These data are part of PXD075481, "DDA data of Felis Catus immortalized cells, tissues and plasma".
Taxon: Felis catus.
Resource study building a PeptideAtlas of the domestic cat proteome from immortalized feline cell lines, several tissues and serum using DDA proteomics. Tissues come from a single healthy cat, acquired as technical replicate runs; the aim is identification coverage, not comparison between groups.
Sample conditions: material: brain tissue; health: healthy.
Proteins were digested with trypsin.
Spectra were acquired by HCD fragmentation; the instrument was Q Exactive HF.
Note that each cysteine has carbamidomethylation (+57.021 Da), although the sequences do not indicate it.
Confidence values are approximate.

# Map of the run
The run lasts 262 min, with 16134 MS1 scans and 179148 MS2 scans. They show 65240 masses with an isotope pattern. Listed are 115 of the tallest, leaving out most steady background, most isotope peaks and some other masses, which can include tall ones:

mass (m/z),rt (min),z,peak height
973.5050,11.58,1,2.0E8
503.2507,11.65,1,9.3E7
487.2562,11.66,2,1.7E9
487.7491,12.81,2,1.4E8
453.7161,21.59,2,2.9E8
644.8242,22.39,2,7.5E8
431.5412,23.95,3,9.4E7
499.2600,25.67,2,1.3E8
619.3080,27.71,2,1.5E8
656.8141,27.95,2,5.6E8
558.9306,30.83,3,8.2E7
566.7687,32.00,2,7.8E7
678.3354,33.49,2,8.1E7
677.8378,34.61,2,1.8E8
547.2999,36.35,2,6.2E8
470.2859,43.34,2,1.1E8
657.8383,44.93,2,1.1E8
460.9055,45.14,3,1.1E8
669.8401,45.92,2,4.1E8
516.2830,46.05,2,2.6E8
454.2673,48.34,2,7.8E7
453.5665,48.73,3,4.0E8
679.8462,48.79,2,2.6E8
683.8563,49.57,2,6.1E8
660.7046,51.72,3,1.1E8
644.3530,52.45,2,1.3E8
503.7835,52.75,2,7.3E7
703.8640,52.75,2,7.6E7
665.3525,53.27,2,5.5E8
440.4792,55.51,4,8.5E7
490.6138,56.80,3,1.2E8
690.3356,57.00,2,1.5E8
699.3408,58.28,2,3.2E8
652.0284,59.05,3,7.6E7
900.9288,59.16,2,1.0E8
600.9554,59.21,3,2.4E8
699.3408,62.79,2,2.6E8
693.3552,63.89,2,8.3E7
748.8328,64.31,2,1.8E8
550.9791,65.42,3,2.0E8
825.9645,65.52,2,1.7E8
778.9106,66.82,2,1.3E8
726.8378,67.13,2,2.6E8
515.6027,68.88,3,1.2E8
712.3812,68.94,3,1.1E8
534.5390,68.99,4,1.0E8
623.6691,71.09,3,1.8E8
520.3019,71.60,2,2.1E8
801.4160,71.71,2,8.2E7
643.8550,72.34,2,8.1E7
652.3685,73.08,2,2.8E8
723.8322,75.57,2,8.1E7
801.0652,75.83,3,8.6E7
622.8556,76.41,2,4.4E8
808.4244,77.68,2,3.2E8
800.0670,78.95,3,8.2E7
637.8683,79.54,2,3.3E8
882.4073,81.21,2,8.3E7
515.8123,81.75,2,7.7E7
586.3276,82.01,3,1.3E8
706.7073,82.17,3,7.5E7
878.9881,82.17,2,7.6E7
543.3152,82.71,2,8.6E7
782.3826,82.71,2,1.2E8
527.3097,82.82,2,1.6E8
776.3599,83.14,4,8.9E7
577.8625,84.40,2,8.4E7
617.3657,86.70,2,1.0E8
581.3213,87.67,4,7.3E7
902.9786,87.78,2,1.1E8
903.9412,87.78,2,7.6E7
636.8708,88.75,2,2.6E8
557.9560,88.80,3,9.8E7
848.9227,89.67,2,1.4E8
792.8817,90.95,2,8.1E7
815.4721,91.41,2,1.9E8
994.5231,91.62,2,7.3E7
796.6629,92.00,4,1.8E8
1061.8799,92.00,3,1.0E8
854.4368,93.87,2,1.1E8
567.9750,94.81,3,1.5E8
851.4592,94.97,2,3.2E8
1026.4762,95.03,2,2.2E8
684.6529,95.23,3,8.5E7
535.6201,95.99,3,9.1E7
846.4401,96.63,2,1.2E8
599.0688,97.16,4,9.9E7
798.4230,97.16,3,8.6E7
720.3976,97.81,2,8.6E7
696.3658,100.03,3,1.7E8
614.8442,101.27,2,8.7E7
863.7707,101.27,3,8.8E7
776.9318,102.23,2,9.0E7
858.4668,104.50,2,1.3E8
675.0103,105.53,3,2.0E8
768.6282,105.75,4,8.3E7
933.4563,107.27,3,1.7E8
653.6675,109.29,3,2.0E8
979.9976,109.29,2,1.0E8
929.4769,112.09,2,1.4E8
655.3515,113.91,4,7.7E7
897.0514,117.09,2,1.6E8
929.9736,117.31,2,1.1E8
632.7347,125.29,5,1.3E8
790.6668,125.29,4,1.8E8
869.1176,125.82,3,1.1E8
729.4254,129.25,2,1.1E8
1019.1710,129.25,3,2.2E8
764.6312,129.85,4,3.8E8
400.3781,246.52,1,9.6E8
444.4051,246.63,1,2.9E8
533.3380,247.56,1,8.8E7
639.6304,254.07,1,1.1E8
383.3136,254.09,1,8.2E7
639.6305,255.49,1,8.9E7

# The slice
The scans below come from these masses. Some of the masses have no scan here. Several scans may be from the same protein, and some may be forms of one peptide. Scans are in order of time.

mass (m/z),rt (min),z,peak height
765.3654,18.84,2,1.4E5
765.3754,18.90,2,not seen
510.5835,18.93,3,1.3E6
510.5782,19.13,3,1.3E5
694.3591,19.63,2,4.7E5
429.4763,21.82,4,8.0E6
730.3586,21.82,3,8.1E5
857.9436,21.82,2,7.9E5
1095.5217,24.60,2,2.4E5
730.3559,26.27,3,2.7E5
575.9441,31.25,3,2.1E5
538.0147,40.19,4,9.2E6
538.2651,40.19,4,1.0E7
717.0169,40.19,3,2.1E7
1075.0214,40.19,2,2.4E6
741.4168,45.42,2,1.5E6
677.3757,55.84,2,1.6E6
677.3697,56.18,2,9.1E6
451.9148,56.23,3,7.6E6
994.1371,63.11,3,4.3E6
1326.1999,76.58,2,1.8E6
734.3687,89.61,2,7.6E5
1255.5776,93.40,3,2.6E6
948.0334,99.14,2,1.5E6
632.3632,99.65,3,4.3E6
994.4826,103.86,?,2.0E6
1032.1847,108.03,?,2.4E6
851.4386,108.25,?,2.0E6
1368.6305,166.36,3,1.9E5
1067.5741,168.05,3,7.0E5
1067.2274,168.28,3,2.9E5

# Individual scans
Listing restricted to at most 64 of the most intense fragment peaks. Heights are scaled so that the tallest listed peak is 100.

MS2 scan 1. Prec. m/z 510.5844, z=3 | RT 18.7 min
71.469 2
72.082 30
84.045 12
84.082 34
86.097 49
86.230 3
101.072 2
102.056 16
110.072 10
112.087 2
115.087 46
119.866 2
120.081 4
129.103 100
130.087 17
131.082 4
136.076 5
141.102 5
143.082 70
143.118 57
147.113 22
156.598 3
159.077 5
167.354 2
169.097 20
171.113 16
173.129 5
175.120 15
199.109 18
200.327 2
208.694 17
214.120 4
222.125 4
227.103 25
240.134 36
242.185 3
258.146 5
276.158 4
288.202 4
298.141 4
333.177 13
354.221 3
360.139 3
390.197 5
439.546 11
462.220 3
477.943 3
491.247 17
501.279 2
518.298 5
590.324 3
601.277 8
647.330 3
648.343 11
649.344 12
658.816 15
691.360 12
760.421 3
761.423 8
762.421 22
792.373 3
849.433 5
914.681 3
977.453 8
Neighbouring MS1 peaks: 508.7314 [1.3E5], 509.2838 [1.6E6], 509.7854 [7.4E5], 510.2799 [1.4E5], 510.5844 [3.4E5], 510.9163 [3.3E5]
Hits: {"AAAPELKEEEEGEK": "near certain"}
Fragment matches: 129.103 y1-H2O | 143.082 b2 | 86.097 Imm-L/I | 115.087 a2 | 240.134 internal-AAP | 84.082 Imm-K-NH3 | 147.113 y1 | 130.087 y1-NH3 | 102.056 Imm-E | 658.816 y11++ | 333.177 y3 | 84.045 Imm-E-H2O | 439.546 y11+++ | 977.453 y8 | 258.146 y2-H2O | 214.120 b3 | 276.158 y2 | 298.141 internal-APE | 462.220 y4

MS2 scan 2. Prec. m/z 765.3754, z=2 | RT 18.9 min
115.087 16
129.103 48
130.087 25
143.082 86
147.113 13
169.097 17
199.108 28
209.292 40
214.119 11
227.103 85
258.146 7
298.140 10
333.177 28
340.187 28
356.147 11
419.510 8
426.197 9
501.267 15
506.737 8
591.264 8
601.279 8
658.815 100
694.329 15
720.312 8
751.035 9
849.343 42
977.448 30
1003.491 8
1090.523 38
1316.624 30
The same neutral mass as scan 1, at another charge and at about the same time. Recurring here: that scan's b2, b3, y1, y3, y8 and y11++.
Hits: {"AAAPELKEEEEGEK": "near certain"}
Fragment matches: 658.815 y11++ | 143.082 b2 | 227.103 internal-PE | 129.103 y1-H2O | 849.343 y7 | 1090.523 y9 | 1316.624 y11 | 977.448 y8 | 340.187 internal-PEL | 333.177 y3 | 199.108 internal-PE-CO | 130.087 y1-NH3 | 169.097 internal-AP | 115.087 a2 | 694.329 y12++ | 147.113 y1 | 214.119 b3 | 298.140 internal-APE | 591.264 y5 | 720.312 y6 | 601.279 y10-H2O++ | 258.146 y2-H2O

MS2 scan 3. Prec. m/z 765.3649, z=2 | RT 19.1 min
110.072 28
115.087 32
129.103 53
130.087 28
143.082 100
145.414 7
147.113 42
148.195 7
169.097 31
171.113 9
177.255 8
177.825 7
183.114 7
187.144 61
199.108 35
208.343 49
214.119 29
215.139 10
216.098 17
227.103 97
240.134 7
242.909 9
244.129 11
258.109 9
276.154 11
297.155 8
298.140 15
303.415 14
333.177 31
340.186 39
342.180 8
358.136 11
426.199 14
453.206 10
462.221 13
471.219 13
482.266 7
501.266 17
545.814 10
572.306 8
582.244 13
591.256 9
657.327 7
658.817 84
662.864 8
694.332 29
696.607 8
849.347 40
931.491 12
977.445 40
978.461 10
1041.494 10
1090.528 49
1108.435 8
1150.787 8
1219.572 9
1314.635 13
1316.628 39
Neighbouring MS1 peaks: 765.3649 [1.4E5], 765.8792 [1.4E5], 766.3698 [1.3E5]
The same neutral mass as scan 1, at another charge and at about the same time. Recurring here: scan 1's b2, b3, y1, y2, y3, y4, y8 and y11++.
Hits: {"AAAPELKEEEEGEK": "near certain"}
Fragment matches: 143.082 b2 | 227.103 internal-PE | 658.817 y11++ | 129.103 y1-H2O | 1090.528 y9 | 147.113 y1 | 849.347 y7 | 977.445 y8 | 1316.628 y11 | 340.186 internal-PEL | 199.108 internal-PE-CO | 115.087 a2 | 333.177 y3 | 169.097 internal-AP | 214.119 b3 | 694.332 y12++ | 130.087 y1-NH3 | 298.140 internal-APE | 462.221 y4 | 276.154 y2 | 1219.572 y10 | 240.134 internal-AAP

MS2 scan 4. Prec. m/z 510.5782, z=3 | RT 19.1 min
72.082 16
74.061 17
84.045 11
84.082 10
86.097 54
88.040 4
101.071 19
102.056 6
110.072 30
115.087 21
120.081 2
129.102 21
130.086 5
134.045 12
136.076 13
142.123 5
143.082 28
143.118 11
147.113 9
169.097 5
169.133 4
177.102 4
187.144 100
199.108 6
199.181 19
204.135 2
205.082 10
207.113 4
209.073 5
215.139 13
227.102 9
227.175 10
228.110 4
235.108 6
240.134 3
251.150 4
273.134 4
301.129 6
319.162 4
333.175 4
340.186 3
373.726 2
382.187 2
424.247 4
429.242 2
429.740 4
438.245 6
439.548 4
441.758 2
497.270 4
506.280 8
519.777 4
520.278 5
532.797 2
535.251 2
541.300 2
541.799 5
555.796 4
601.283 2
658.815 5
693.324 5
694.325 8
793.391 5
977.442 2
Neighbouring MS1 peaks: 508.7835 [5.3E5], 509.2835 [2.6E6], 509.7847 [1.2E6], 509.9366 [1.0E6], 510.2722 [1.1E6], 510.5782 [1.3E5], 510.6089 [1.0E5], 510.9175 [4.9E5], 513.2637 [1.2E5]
Same neutral mass as scan 3, in a different charge state and at about the same time. Recurring here: scan 3's b2, y1, y3, y8 and y11++.
Hits: {"AAAPELKEEEEGEK": "very likely"}
Fragment matches: 86.097 Imm-L/I | 143.082 b2 | 115.087 a2 | 129.102 y1-H2O | 74.061 y1++ | 84.045 Imm-E-H2O | 84.082 Imm-K-NH3 | 147.113 y1 | 102.056 Imm-E | 130.086 y1-NH3 | 658.815 y11++ | 439.548 y11+++ | 333.175 y3 | 240.134 internal-AAP | 340.186 internal-PEL | 601.283 y10-H2O++ | 977.442 y8

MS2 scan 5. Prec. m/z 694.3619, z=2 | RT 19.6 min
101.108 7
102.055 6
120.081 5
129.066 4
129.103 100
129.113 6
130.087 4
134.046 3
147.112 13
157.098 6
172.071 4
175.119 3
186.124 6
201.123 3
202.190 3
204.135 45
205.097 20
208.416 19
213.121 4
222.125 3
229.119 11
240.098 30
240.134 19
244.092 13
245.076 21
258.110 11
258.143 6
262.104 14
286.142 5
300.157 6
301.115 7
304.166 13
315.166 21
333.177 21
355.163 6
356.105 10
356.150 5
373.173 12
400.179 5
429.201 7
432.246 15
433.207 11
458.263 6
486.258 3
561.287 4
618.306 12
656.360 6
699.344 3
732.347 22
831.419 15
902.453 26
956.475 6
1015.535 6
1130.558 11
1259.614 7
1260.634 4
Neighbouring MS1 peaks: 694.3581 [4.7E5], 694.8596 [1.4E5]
Hits: {"KEDIAVNGEVEGK": "near certain"}
Fragment matches: 129.103 y1-H2O | 204.135 y2 | 902.453 y9 | 732.347 y7 | 333.177 y3 | 245.076 internal-ED | 315.166 y3-H2O | 240.134 b2-H2O | 432.246 y4 | 831.419 y8 | 147.112 y1 | 373.173 b3 | 618.306 y6 | 229.119 internal-DI | 1130.558 y11 | 101.108 a1 | 301.115 internal-NGE | 1259.614 y12 | 458.263 a4 | 355.163 b3-H2O | 1015.535 y10 | 258.143 b2 | 186.124 y2-H2O | 300.157 internal-DIA | 102.055 Imm-E | 956.475 b9 | 656.360 b6 | 356.150 b3-NH3 | 400.179 internal-VNGE | 286.142 internal-GEV | 130.087 y1-NH3 | 561.287 y5 | 172.071 internal-NG | 201.123 internal-DI-CO | 486.258 b4

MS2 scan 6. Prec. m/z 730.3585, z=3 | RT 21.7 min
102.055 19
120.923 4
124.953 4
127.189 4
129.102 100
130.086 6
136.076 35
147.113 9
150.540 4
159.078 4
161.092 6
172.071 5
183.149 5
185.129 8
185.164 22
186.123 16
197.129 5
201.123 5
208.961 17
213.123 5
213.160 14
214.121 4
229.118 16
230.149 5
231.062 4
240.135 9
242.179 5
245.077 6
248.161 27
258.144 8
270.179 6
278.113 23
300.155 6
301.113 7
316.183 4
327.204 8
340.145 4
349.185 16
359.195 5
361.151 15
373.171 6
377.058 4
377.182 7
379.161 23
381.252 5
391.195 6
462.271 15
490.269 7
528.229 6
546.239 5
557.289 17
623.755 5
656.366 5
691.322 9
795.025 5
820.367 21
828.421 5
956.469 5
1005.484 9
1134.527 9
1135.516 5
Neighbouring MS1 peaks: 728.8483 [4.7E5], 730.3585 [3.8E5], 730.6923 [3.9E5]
Relative to scan 5, this peptide measures about 801.34 Da heavier. The peaks in common include scan 5's b2, b3, b6, b9 and y1. Shifted by that mass: that scan's y2 to 1005.484 (y9 here), y3 to 1134.527 (y10 here).
Hits: {"KEDIAVNGEVEGKEGEQETK": "near certain"}
Fragment matches: 129.102 y1-H2O | 248.161 y2 | 820.367 y7 | 102.055 Imm-E | 557.289 b5 | 1134.527 y10 | 1005.484 y9 | 691.322 y6 | 240.135 b2-H2O | 147.113 y1 | 258.144 b2 | 301.113 internal-NGE | 130.086 y1-NH3 | 300.155 internal-DIA | 373.171 b3 | 230.149 a2 | 359.195 y3-H2O | 656.366 b6 | 956.469 b9

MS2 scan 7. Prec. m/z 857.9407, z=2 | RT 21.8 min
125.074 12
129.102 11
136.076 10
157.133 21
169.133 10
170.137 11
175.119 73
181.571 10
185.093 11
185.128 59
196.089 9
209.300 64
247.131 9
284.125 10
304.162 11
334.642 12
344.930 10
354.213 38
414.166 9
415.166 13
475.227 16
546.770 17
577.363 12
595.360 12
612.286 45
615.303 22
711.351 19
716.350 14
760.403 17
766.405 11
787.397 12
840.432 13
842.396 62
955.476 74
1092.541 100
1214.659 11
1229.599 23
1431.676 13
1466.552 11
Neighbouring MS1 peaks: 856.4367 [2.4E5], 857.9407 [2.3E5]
Hits: {"ALVTTHHLMVHGNER": "near certain"}
Fragment matches: 1092.541 y9 | 955.476 y8 | 175.119 y1 | 842.396 y7 | 185.128 b2 | 612.286 y5 | 1229.599 y10 | 615.303 y10++ | 157.133 a2 | 711.351 y6 | 546.770 y9++ | 760.403 b7 | 475.227 y4 | 716.350 y12++ | 1431.676 y12 | 304.162 y2

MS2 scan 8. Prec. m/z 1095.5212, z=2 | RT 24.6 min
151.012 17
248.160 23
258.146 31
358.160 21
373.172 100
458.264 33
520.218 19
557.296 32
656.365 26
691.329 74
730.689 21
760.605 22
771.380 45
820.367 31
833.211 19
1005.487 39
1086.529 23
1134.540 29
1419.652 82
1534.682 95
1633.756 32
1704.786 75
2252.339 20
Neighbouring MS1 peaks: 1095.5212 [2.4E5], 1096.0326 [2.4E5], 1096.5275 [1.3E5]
Relative to scan 6, the neutral mass is about 0.97 Da heavier. Recurring here: that scan's b3, b5, b6, y2, y6, y7, y9 and y10.
Hits: {"KEDIAVN(+0.98)GEVEGKEGEQETK": "near certain"}
Fragment matches: 373.172 b3 | 1534.682 y14 | 1419.652 y13 | 1704.786 y16 | 691.329 y6 | 771.380 b7 | 1005.487 y9 | 557.296 b5 | 1633.756 y15 | 258.146 b2 | 820.367 y7 | 1134.540 y10 | 656.365 b6 | 1086.529 prec-H2O++ | 248.160 y2 | 358.160 internal-EDI

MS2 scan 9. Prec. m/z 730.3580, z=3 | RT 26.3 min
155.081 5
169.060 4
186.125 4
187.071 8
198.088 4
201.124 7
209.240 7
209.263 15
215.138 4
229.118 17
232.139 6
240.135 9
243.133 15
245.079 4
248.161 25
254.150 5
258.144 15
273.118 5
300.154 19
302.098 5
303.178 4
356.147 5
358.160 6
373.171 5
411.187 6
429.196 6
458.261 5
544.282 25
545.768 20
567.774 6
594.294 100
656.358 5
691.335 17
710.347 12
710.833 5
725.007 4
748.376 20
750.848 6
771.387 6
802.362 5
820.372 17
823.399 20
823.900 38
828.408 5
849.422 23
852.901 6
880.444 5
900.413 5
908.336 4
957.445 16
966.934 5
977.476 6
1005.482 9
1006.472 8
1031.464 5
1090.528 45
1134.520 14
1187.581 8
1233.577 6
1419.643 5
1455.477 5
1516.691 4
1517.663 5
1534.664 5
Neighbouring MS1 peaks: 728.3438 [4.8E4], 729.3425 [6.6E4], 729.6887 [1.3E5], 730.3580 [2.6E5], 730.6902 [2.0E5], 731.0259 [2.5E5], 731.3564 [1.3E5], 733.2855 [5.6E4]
The same precursor as scan 6, but 5 min later. Recurring here: that scan's b2, b3, b6, y2, y6, y7, y9 and y10.
Hits: {"KEDIAVNGEVEGKEGEQETK": "near certain"}
Fragment matches: 248.161 y2 | 300.154 internal-DIA | 820.372 y7 | 691.335 y6 | 957.445 y18-H2O++ | 258.144 b2 | 1134.520 y10 | 710.347 y13++ | 1005.482 y9 | 240.135 b2-H2O | 429.196 internal-EDIA | 1233.577 y11 | 567.774 y10++ | 358.160 internal-EDI | 656.358 b6 | 356.147 b3-NH3 | 373.171 b3 | 802.362 y7-H2O | 1419.643 y13 | 1516.691 y14-NH3

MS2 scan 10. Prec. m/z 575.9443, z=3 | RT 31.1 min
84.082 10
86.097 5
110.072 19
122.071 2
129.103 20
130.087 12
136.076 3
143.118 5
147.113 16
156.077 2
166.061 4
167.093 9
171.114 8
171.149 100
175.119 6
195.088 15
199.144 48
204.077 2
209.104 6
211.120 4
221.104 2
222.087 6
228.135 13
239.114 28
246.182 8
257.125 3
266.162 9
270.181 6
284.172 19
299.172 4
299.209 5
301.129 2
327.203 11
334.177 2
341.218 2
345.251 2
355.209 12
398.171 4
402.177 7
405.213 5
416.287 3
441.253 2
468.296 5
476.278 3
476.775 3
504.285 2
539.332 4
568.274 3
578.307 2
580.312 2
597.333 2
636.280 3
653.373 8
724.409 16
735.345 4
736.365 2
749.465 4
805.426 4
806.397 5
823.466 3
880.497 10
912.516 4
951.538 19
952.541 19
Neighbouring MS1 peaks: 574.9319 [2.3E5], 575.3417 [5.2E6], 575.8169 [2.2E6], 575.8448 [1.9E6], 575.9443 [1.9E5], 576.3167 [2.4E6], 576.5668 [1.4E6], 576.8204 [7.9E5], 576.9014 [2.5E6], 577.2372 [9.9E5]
Hits: {"NIIYYKCNTHDER": "toss-up"}
Fragment matches: 110.072 Imm-H | 228.135 b2 | 84.082 Imm-K-NH3 | 175.119 y1 | 86.097 Imm-L/I | 806.397 y12++ | 136.076 Imm-Y | 504.285 b4 | 341.218 b3
Another precursor seems to contribute: VVAGVANALAHK (2+), giving 147.113 y1 | 199.144 b2 | 270.181 b3 | 284.172 y2 | 327.203 b4 | 355.209 y3 | 468.296 y4 | 539.332 y5 | 653.373 y6 | 724.409 y7 | 880.497 y9 | 951.538 y10

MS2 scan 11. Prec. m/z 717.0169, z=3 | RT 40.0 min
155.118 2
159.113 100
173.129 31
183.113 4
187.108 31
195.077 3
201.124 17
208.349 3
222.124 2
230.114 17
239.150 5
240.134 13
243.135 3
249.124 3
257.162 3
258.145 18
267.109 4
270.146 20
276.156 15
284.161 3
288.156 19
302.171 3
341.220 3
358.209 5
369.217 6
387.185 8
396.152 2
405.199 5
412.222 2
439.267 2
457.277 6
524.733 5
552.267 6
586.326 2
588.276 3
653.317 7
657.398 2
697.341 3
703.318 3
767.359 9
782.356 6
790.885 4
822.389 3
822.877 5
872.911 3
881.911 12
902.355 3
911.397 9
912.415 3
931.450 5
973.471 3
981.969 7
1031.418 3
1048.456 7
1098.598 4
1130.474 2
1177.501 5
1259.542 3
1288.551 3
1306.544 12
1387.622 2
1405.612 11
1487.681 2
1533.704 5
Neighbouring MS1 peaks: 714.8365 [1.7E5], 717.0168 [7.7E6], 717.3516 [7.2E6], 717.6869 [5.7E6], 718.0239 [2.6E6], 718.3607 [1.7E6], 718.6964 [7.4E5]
Hits: {"SVTVTQKVEEHEETFEEK": "near certain"}
Fragment matches: 159.113 a2 | 173.129 internal-VT-CO | 187.108 b2 | 270.146 b3-H2O | 288.156 b3 | 258.145 y2-H2O | 201.124 internal-VT | 230.114 internal-TQ | 276.156 y2 | 881.911 y14++ | 1306.544 y10 | 1405.612 y11 | 911.397 y7 | 767.359 y12++ | 387.185 y3-H2O | 1048.456 y8 | 653.317 y5 | 981.969 y16++ | 782.356 y6 | 369.217 b4-H2O | 552.267 y4 | 457.277 internal-VTQK | 822.877 y13-NH3++ | 1177.501 y9 | 358.209 internal-TQK | 405.199 y3 | 1533.704 y12 | 524.733 y8++ | 931.450 y15++ | 267.109 internal-EH | 183.113 internal-VT-H2O | 790.885 b14-NH3++ | 302.171 internal-TVT | 284.161 internal-TVT-H2O | 257.162 internal-QK | 822.389 y13-H2O++ | 703.318 y11++ | 249.124 internal-TF | 396.152 internal-EEH

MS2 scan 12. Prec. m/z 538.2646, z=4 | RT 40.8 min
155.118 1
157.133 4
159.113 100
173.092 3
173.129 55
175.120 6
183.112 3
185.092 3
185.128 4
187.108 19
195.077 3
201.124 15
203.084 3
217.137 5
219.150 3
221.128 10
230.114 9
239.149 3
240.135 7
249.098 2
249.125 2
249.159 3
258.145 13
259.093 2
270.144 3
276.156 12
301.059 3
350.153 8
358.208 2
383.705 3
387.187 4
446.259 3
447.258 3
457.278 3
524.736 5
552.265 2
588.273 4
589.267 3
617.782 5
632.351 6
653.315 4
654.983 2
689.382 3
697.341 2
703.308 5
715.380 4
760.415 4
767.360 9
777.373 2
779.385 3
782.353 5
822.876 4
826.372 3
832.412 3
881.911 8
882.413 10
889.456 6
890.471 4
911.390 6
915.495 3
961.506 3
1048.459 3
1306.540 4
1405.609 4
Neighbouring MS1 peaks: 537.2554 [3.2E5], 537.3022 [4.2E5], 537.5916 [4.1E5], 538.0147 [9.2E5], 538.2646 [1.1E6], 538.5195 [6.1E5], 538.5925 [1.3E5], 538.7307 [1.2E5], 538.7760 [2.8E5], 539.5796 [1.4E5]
Hits: {"SVTVTQKVEEHEETFEEK with an M+1 precursor": "very likely"}
Fragment matches: 159.113 a2 | 173.129 internal-VT-CO | 187.108 b2 | 201.124 internal-VT | 258.145 y2-H2O | 276.156 y2 | 882.413 y14++ M+1 | 221.128 internal-TF-CO | 230.114 internal-TQ | 767.360 y12++ | 350.153 y8+++ | 881.911 y14++ | 911.390 y7 | 524.736 y8++ | 703.308 y11++ | 782.353 y6 | 1405.609 y11 | 822.876 y13-NH3++ | 588.273 y14+++ | 387.187 y3-H2O | 653.315 y5 | 1306.540 y10 | 183.112 internal-VT-H2O | 457.278 internal-VTQK | 1048.459 y8 | 270.144 b3-H2O | 552.265 y4 | 654.983 y16+++ | 259.093 internal-EE | 249.125 internal-TF | 358.208 internal-TQK

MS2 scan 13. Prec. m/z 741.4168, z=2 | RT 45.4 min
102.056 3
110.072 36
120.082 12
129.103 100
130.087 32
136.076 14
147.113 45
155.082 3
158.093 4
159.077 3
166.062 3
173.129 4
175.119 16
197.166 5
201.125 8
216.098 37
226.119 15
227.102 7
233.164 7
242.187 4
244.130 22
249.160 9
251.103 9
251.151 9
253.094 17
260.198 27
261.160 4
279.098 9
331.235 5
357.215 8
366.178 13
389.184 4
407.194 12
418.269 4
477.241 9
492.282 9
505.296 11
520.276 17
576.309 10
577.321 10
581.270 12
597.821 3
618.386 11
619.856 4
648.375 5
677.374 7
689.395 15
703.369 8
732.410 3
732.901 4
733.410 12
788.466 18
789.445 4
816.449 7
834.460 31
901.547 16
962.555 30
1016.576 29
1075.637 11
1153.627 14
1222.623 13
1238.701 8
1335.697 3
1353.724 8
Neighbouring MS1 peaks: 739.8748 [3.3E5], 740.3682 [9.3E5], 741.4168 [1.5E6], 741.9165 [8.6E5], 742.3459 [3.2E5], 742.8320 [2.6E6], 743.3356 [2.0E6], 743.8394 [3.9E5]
Hits: {"KDYLKTDISSALK": "near certain"}
Fragment matches: 129.103 y1-H2O | 147.113 y1 | 130.087 y1-NH3 | 834.460 y8 | 962.555 y9 | 260.198 y2 | 244.130 b2 | 520.276 b4 | 226.119 b2-H2O | 136.076 Imm-Y | 1222.623 b11 | 407.194 b3 | 733.410 y7 | 618.386 y6 | 1075.637 y10 | 505.296 y5 | 576.309 b10++ | 492.282 a4 | 279.098 internal-DY | 251.103 internal-DY-CO | 1238.701 y11 | 201.125 internal-IS | 1353.724 y12 | 816.449 y8-H2O | 677.374 y12++ | 227.102 b2-NH3 | 648.375 b5 | 331.235 y3 | 173.129 internal-IS-CO | 619.856 y11++ | 389.184 b3-H2O | 418.269 y4 | 242.187 y2-H2O | 732.901 prec-NH3++ | 732.410 prec-H2O++ | 159.077 internal-SA

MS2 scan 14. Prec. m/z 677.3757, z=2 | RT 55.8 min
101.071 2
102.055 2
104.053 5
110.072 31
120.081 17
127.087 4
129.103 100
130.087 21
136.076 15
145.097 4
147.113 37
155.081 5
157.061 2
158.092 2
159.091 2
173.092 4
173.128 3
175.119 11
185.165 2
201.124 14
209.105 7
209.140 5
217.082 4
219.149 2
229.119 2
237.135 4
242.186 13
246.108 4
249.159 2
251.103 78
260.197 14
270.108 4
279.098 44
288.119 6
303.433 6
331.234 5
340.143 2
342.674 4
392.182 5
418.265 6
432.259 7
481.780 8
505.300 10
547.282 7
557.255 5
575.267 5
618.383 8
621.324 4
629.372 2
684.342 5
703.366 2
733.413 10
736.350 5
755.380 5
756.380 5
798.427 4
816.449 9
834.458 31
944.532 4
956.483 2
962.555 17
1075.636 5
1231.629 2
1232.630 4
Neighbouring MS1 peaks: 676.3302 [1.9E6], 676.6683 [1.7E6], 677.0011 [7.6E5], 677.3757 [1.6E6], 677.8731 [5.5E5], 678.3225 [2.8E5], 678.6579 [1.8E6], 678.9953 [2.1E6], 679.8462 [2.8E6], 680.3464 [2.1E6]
Relative to scan 13, the neutral mass is about 128.08 Da lighter. Recurring here: scan 13's y3, y4, y5, y6, y7, y8, y9 and y10.
Hits: {"DYLKTDISSALK": "near certain"}
Fragment matches: 129.103 y1-H2O | 251.103 a2 | 279.098 b2 | 147.113 y1 | 834.458 y8 | 130.087 y1-NH3 | 962.555 y9 | 136.076 Imm-Y | 201.124 internal-IS | 260.197 y2 | 242.186 y2-H2O | 505.300 y5 | 733.413 y7 | 816.449 y8-H2O | 618.383 y6 | 481.780 y9++ | 418.265 y4 | 392.182 b3 | 1075.636 y10 | 331.234 y3 | 736.350 b6 | 217.082 internal-TD | 246.108 internal-SSA | 621.324 b5 | 173.128 internal-IS-CO | 229.119 internal-DI

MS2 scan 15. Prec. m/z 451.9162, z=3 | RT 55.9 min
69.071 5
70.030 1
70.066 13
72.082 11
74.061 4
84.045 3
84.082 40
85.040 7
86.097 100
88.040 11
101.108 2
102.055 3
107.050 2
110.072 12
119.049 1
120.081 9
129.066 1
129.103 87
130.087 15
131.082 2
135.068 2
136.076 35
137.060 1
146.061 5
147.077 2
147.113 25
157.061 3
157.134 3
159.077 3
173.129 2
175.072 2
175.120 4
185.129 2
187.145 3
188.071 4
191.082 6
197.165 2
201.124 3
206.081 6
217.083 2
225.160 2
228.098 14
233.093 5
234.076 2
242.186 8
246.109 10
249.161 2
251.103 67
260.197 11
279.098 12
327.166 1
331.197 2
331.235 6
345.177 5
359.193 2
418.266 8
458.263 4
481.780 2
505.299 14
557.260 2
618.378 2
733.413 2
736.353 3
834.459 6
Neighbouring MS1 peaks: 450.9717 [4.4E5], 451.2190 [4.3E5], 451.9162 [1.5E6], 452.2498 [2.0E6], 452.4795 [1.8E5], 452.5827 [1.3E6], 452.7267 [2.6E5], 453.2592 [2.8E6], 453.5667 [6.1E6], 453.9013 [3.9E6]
The same neutral mass as scan 14, at another charge and at about the same time. The peaks in common include scan 14's y2, y3, y4, y5, y6, y7, y8 and y9++.
Hits: {"DYLKTDISSALK": "near certain"}
Fragment matches: 86.097 Imm-L/I | 129.103 y1-H2O | 251.103 a2 | 84.082 Imm-K-NH3 | 136.076 Imm-Y | 147.113 y1 | 130.087 y1-NH3 | 228.098 internal-SSA-H2O | 505.299 y5 | 279.098 b2 | 88.040 a1 | 260.197 y2 | 246.109 internal-SSA | 418.266 y4 | 242.186 y2-H2O | 834.459 y8 | 331.235 y3 | 345.177 internal-KTD | 458.263 internal-LKTD | 74.061 y1++ | 736.353 b6 | 201.124 y4-NH3++ | 157.061 internal-SS-H2O | 159.077 internal-SA | 157.134 internal-AL-CO | 147.077 internal-SS-CO | 175.072 internal-SS | 185.129 internal-AL | 359.193 internal-ISSA | 733.413 y7 | 131.082 internal-SA-CO | 217.083 internal-TD | 101.108 Imm-K | 481.780 y9++ | 618.378 y6 | 327.166 internal-KTD-H2O

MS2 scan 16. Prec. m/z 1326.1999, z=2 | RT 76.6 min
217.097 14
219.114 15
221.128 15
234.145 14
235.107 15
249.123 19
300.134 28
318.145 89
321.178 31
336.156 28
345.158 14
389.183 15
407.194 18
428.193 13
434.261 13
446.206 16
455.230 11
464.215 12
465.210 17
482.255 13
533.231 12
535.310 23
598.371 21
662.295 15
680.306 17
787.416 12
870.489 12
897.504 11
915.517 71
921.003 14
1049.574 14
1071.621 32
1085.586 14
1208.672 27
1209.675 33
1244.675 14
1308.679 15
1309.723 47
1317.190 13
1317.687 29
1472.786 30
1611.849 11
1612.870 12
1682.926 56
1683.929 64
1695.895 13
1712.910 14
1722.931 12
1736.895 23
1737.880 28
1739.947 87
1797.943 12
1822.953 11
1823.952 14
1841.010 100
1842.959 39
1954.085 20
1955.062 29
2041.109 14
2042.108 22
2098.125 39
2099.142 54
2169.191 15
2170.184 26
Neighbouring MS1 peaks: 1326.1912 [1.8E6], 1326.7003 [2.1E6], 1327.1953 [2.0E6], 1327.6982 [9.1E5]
Hits: {"FSTFAGSITGPLYTHRPPSVTISSK": "near certain"}
Fragment matches: 1841.010 y17 | 318.145 b3-H2O | 1739.947 y16 | 915.517 y9 | 1683.929 y15 M+1 | 1682.926 y15 | 2099.142 y20 M+1 | 1309.723 y12 | 2098.125 y20 | 1209.675 y11 M+1 | 1071.621 y10 | 321.178 y3 | 1472.786 y13 | 1317.687 prec-NH3++ | 336.156 b3 | 1208.672 y11 | 2170.184 y21 M+1 | 535.310 y5 | 1736.895 b16 | 2042.108 y19 M+1 | 1954.085 y18 | 249.123 internal-TF | 407.194 internal-STFA | 680.306 b7-H2O | 465.210 b4-H2O | 219.114 internal-FA | 2169.191 y21 | 221.128 internal-TF-CO | 235.107 b2 | 921.003 y17++ | 1823.952 y17-NH3 | 1049.574 y20++ | 2041.109 y19 | 234.145 y2 | 217.097 b2-H2O | 434.261 y4 | 1317.190 prec-H2O++ | 1722.931 y16-NH3 | 870.489 y16++ | 897.504 y9-H2O

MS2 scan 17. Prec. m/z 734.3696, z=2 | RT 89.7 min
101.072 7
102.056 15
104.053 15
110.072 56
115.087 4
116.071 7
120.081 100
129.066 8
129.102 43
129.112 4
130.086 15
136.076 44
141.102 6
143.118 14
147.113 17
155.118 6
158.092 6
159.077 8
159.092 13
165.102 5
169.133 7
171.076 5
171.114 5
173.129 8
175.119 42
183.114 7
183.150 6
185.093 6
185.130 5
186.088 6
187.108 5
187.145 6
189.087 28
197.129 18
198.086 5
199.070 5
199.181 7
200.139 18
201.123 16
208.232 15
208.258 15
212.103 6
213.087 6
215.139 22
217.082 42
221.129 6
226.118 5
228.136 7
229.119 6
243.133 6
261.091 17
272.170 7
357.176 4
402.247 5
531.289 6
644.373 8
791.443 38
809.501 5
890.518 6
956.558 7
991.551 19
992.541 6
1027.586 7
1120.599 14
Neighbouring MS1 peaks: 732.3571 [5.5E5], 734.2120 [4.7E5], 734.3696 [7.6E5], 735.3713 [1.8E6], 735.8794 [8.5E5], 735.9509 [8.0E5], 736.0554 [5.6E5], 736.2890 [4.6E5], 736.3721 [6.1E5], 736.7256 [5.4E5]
Hits: {"SEMETVFLENLR": "near certain"}
Fragment matches: 120.081 Imm-F | 175.119 y1 | 217.082 b2 | 791.443 y6 | 189.087 a2 | 991.551 y8 | 102.056 Imm-E | 104.053 Imm-M | 1120.599 y9 | 644.373 y5 | 890.518 y7 | 531.289 y4 | 158.092 y1-NH3 | 402.247 y3 | 199.070 b2-H2O | 357.176 internal-LEN | 129.112 Imm-R

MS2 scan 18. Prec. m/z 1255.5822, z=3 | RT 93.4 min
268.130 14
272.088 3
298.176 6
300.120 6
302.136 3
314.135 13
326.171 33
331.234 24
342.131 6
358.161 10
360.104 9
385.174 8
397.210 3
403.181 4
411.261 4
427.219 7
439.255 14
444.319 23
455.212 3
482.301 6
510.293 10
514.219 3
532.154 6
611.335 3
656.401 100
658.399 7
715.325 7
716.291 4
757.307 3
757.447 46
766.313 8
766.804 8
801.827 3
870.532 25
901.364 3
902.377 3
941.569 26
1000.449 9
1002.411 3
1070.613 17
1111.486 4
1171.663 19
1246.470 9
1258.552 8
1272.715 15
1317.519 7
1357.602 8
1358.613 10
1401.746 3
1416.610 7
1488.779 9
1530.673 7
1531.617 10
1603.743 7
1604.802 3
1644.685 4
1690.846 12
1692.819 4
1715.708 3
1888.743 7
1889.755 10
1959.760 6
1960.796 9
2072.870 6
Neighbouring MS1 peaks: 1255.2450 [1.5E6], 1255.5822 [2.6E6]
Hits: {"IDEPSTPYHSMVGDDEDALSDSETTEALTPDILAK with an M+2 precursor": "near certain"}
Fragment matches: 656.401 y6 | 757.447 y7 | 326.171 internal-PDI | 941.569 y9 | 870.532 y8 | 331.234 y3 | 444.319 y4 | 1171.663 y11 | 1070.613 y10 | 1272.715 y12 | 439.255 internal-PDIL | 314.135 internal-EPS | 1690.846 y16 | 1358.613 b12 M+1 | 1889.755 b17 M+1 | 510.293 internal-PDILA | 358.161 b3 | 360.104 internal-DDE | 1488.779 y14 | 1357.602 b12 | 1258.552 b11 | 427.219 a4 | 715.325 internal-PYHSMV | 1888.743 b17 | 2072.870 b19 | 342.131 internal-DEP | 403.181 internal-LSDS | 1644.685 b15 | 455.212 b4 | 302.136 internal-TEA | 1401.746 y13

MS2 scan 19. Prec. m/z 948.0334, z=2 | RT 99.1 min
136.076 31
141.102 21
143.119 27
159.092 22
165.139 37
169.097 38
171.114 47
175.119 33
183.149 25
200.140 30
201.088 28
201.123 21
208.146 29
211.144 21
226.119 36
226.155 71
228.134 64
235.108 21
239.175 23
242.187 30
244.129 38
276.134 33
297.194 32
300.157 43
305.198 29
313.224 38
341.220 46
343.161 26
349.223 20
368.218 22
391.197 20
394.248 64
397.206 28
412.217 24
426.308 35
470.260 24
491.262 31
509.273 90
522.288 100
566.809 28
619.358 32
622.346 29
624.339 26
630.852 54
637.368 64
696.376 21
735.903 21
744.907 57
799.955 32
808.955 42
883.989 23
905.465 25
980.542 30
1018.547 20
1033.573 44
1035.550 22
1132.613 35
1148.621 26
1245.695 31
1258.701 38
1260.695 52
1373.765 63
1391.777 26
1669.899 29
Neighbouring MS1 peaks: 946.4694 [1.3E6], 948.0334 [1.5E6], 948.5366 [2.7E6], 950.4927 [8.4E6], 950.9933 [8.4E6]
Hits: {"KPPAKDPLADLNIKDFL": "near certain"}
Fragment matches: 522.288 y4 | 509.273 internal-PPAKD | 226.155 b2 | 637.368 b6 | 394.248 b4 | 1373.765 b13 | 630.852 b12++ | 1260.695 b12 | 341.220 internal-LNI | 1033.573 b10 | 300.157 internal-LAD | 808.955 b15++ | 1258.701 y11 | 799.955 b15-H2O++ | 619.358 b6-H2O | 297.194 internal-PAK | 622.346 b12-NH3++ | 208.146 b2-H2O | 305.198 b3-H2O | 1669.899 y15 | 397.206 internal-DPLA | 624.339 internal-PLADLN | 343.161 internal-DLN | 412.217 internal-PAKD | 883.989 y16++ | 391.197 internal-KDF

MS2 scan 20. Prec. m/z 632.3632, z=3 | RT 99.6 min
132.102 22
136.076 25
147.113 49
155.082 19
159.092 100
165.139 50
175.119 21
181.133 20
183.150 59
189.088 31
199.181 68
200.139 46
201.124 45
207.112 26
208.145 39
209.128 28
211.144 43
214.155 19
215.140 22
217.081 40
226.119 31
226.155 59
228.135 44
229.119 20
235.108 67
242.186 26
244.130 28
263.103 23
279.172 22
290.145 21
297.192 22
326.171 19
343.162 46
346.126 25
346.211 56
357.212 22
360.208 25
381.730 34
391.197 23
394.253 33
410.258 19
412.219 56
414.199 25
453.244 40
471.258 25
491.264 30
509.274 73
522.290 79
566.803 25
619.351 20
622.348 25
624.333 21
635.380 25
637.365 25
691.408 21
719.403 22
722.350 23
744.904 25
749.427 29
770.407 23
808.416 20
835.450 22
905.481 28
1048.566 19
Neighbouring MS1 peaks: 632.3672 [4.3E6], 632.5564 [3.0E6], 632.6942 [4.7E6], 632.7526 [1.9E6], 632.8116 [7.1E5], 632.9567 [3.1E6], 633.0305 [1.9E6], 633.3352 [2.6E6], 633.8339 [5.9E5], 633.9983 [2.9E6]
The same neutral mass as scan 19, at another charge. Shared peaks include scan 19's b2, b6 and y4.
Hits: {"KPPAKDPLADLNIKDFL": "near certain"}
Fragment matches: 522.290 y4 | 226.155 b2 | 208.145 b2-H2O | 749.427 y6 | 209.128 b2-NH3 | 637.365 b6 | 635.380 y5 | 622.348 b12-NH3++ | 279.172 y2 | 132.102 y1 | 835.450 y15++ | 619.351 b6-H2O | 1048.566 y9

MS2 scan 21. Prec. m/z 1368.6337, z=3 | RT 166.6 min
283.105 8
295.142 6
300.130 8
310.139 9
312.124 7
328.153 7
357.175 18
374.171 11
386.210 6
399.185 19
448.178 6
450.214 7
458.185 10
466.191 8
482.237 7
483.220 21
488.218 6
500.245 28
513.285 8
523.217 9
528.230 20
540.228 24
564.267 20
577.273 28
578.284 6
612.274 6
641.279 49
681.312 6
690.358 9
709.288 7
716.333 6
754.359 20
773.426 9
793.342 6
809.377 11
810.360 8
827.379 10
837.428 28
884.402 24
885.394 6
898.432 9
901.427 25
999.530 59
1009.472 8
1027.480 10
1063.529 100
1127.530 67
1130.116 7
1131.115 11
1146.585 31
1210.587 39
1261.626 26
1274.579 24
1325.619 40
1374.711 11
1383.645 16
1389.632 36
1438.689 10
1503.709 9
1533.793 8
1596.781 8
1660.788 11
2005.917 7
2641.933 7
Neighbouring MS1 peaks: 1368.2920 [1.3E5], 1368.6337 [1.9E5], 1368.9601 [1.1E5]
Hits: unassigned

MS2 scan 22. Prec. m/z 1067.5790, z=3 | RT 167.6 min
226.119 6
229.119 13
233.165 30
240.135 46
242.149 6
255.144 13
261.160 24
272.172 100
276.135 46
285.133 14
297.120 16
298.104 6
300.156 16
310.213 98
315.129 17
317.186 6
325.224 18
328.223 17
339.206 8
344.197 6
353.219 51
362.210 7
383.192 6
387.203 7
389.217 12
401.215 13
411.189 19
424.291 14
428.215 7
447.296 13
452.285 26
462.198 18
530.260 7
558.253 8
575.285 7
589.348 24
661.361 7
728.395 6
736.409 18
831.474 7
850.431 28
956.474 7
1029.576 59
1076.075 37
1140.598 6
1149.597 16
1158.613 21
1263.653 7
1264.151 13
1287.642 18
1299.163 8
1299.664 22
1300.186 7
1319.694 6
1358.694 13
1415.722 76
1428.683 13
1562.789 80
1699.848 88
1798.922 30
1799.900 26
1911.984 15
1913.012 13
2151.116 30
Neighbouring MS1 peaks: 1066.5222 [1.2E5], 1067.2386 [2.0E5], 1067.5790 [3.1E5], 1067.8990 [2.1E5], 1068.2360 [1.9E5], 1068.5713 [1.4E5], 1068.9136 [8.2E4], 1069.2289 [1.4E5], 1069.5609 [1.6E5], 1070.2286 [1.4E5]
Hits: {"LTLFQADLFPAALVHFGAEEPTGLFLEPR with an M+1 precursor": "very likely"}
Fragment matches: 272.172 y2 | 310.213 b3-H2O | 1699.848 y15 | 1562.789 y14 | 1415.722 y13 | 1029.576 y9 | 353.219 internal-PAAL | 276.135 internal-FQ | 240.135 internal-PAA | 1076.075 y20++ | 2151.116 y20 | 233.165 internal-LF-CO | 1798.922 y16 | 850.431 y15++ | 452.285 internal-PAALV | 589.348 internal-PAALVH | 261.160 internal-LF | 1299.664 y24++ M+1 | 1158.613 y10 | 1287.642 y11 | 462.198 internal-FQAD | 328.223 b3 | 315.129 internal-QAD | 1149.597 y21++ | 300.156 internal-ADL | 1911.984 y17 | 285.133 internal-HF | 1358.694 y12 | 229.119 internal-DL | 1264.151 y23++ M+1 | 1913.012 b18 | 401.215 y3 | 255.144 y2-NH3 | 389.217 internal-LFQ | 1299.163 y24++ | 1263.653 y23++ | 661.361 y5 | 387.203 internal-FPAA | 831.474 y7 | 362.210 internal-TLF | 428.215 internal-QADL | 1140.598 y10-H2O | 344.197 internal-TLF-H2O

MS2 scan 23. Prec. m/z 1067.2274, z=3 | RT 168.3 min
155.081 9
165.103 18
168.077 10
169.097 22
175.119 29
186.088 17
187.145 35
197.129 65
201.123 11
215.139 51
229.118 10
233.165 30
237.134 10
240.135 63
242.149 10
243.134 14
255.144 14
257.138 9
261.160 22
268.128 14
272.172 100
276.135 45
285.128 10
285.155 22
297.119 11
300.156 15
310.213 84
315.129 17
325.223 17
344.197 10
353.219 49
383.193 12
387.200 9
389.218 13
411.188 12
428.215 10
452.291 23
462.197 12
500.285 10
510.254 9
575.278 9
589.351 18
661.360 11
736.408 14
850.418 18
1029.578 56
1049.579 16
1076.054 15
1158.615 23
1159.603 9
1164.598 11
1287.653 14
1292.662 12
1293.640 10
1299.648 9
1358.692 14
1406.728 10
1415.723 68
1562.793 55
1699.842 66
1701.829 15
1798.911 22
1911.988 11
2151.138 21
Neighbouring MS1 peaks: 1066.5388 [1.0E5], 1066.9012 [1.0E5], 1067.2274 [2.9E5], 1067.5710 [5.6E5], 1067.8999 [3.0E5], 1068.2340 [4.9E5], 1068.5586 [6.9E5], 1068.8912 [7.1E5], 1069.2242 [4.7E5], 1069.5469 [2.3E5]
Hits: {"LTLFQADLFPAALVHFGAEEPTGLFLEPR": "near certain"}
Fragment matches: 272.172 y2 | 310.213 b3-H2O | 1415.723 y13 | 1699.842 y15 | 197.129 b2-H2O | 240.135 internal-PAA | 1029.578 y9 | 1562.793 y14 | 215.139 b2 | 353.219 internal-PAAL | 276.135 internal-FQ | 187.145 a2 | 233.165 internal-LF-CO | 175.119 y1 | 1158.615 y10 | 261.160 internal-LF | 1798.911 y16 | 169.097 internal-PA | 2151.138 y20 | 850.418 y15++ | 315.129 internal-QAD | 1049.579 b9 | 1076.054 y20++ | 300.156 internal-ADL | 243.134 internal-LE | 1287.653 y11 | 1358.692 y12 | 255.144 y2-NH3 | 389.218 internal-LFQ | 462.197 internal-FQAD | 1911.988 y17 | 201.123 internal-DL-CO | 661.360 y5 | 428.215 internal-QADL | 237.134 internal-VH | 229.118 internal-DL | 387.200 internal-FPAA

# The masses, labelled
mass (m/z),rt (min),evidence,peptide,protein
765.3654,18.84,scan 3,AAAPELKEEEEGEK,NEFM
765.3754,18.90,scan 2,AAAPELKEEEEGEK,NEFM
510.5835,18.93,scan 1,AAAPELKEEEEGEK,NEFM
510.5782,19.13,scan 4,AAAPELKEEEEGEK,NEFM
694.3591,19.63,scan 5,KEDIAVNGEVEGK,NEFM
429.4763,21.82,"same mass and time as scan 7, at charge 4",ALVTTHHLMVHGNER,SNAP91
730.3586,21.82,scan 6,KEDIAVNGEVEGKEGEQETK,NEFM
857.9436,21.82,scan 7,ALVTTHHLMVHGNER,SNAP91
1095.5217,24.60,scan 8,KEDIAVN(+0.98)GEVEGKEGEQETK,NEFM
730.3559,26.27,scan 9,KEDIAVNGEVEGKEGEQETK,NEFM
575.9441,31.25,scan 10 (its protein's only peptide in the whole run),NIIYYKCNTHDER (uncertain),"PHKB, if the peptide is right (rests on one peptide)"
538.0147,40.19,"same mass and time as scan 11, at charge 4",SVTVTQKVEEHEETFEEK,NEFM
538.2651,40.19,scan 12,SVTVTQKVEEHEETFEEK with an M+1 precursor,NEFM
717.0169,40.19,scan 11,SVTVTQKVEEHEETFEEK,NEFM
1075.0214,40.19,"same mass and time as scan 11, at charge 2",SVTVTQKVEEHEETFEEK,NEFM
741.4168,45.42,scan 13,KDYLKTDISSALK,NEFM
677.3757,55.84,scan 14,DYLKTDISSALK,NEFM
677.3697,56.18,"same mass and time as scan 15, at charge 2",DYLKTDISSALK,NEFM
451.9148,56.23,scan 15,DYLKTDISSALK,NEFM
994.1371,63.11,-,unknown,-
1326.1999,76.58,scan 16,FSTFAGSITGPLYTHRPPSVTISSK,NEFM
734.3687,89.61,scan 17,SEMETVFLENLR,HYI
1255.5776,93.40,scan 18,IDEPSTPYHSMVGDDEDALSDSETTEALTPDILAK with an M+2 precursor,PPP1R2
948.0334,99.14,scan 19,KPPAKDPLADLNIKDFL,SNAP91
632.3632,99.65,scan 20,KPPAKDPLADLNIKDFL,SNAP91
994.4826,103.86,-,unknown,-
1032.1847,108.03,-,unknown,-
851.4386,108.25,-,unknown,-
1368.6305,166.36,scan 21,unknown,-
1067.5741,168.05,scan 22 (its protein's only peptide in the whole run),LTLFQADLFPAALVHFGAEEPTGLFLEPR with an M+1 precursor,ASPSCR1 (rests on one peptide)
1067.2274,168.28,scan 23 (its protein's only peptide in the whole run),LTLFQADLFPAALVHFGAEEPTGLFLEPR,ASPSCR1 (rests on one peptide)

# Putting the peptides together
- Scans 1, 2, 3, 4, 5, 6, 8, 9, 11, 12, 13, 14, 15 and 16: 7 peptides of Neurofilament medium polypeptide (NEFM, A0ABI7YX24). These scans cover residues 259-271, 412-436, 515-528, 743-762 and 821-838 of its 861 residues.
- Scans 7, 19 and 20: 2 peptides of ENTH domain-containing protein (SNAP91, A0ABI7X603). These scans cover residues 78-92 and 893-909 of its 909 residues.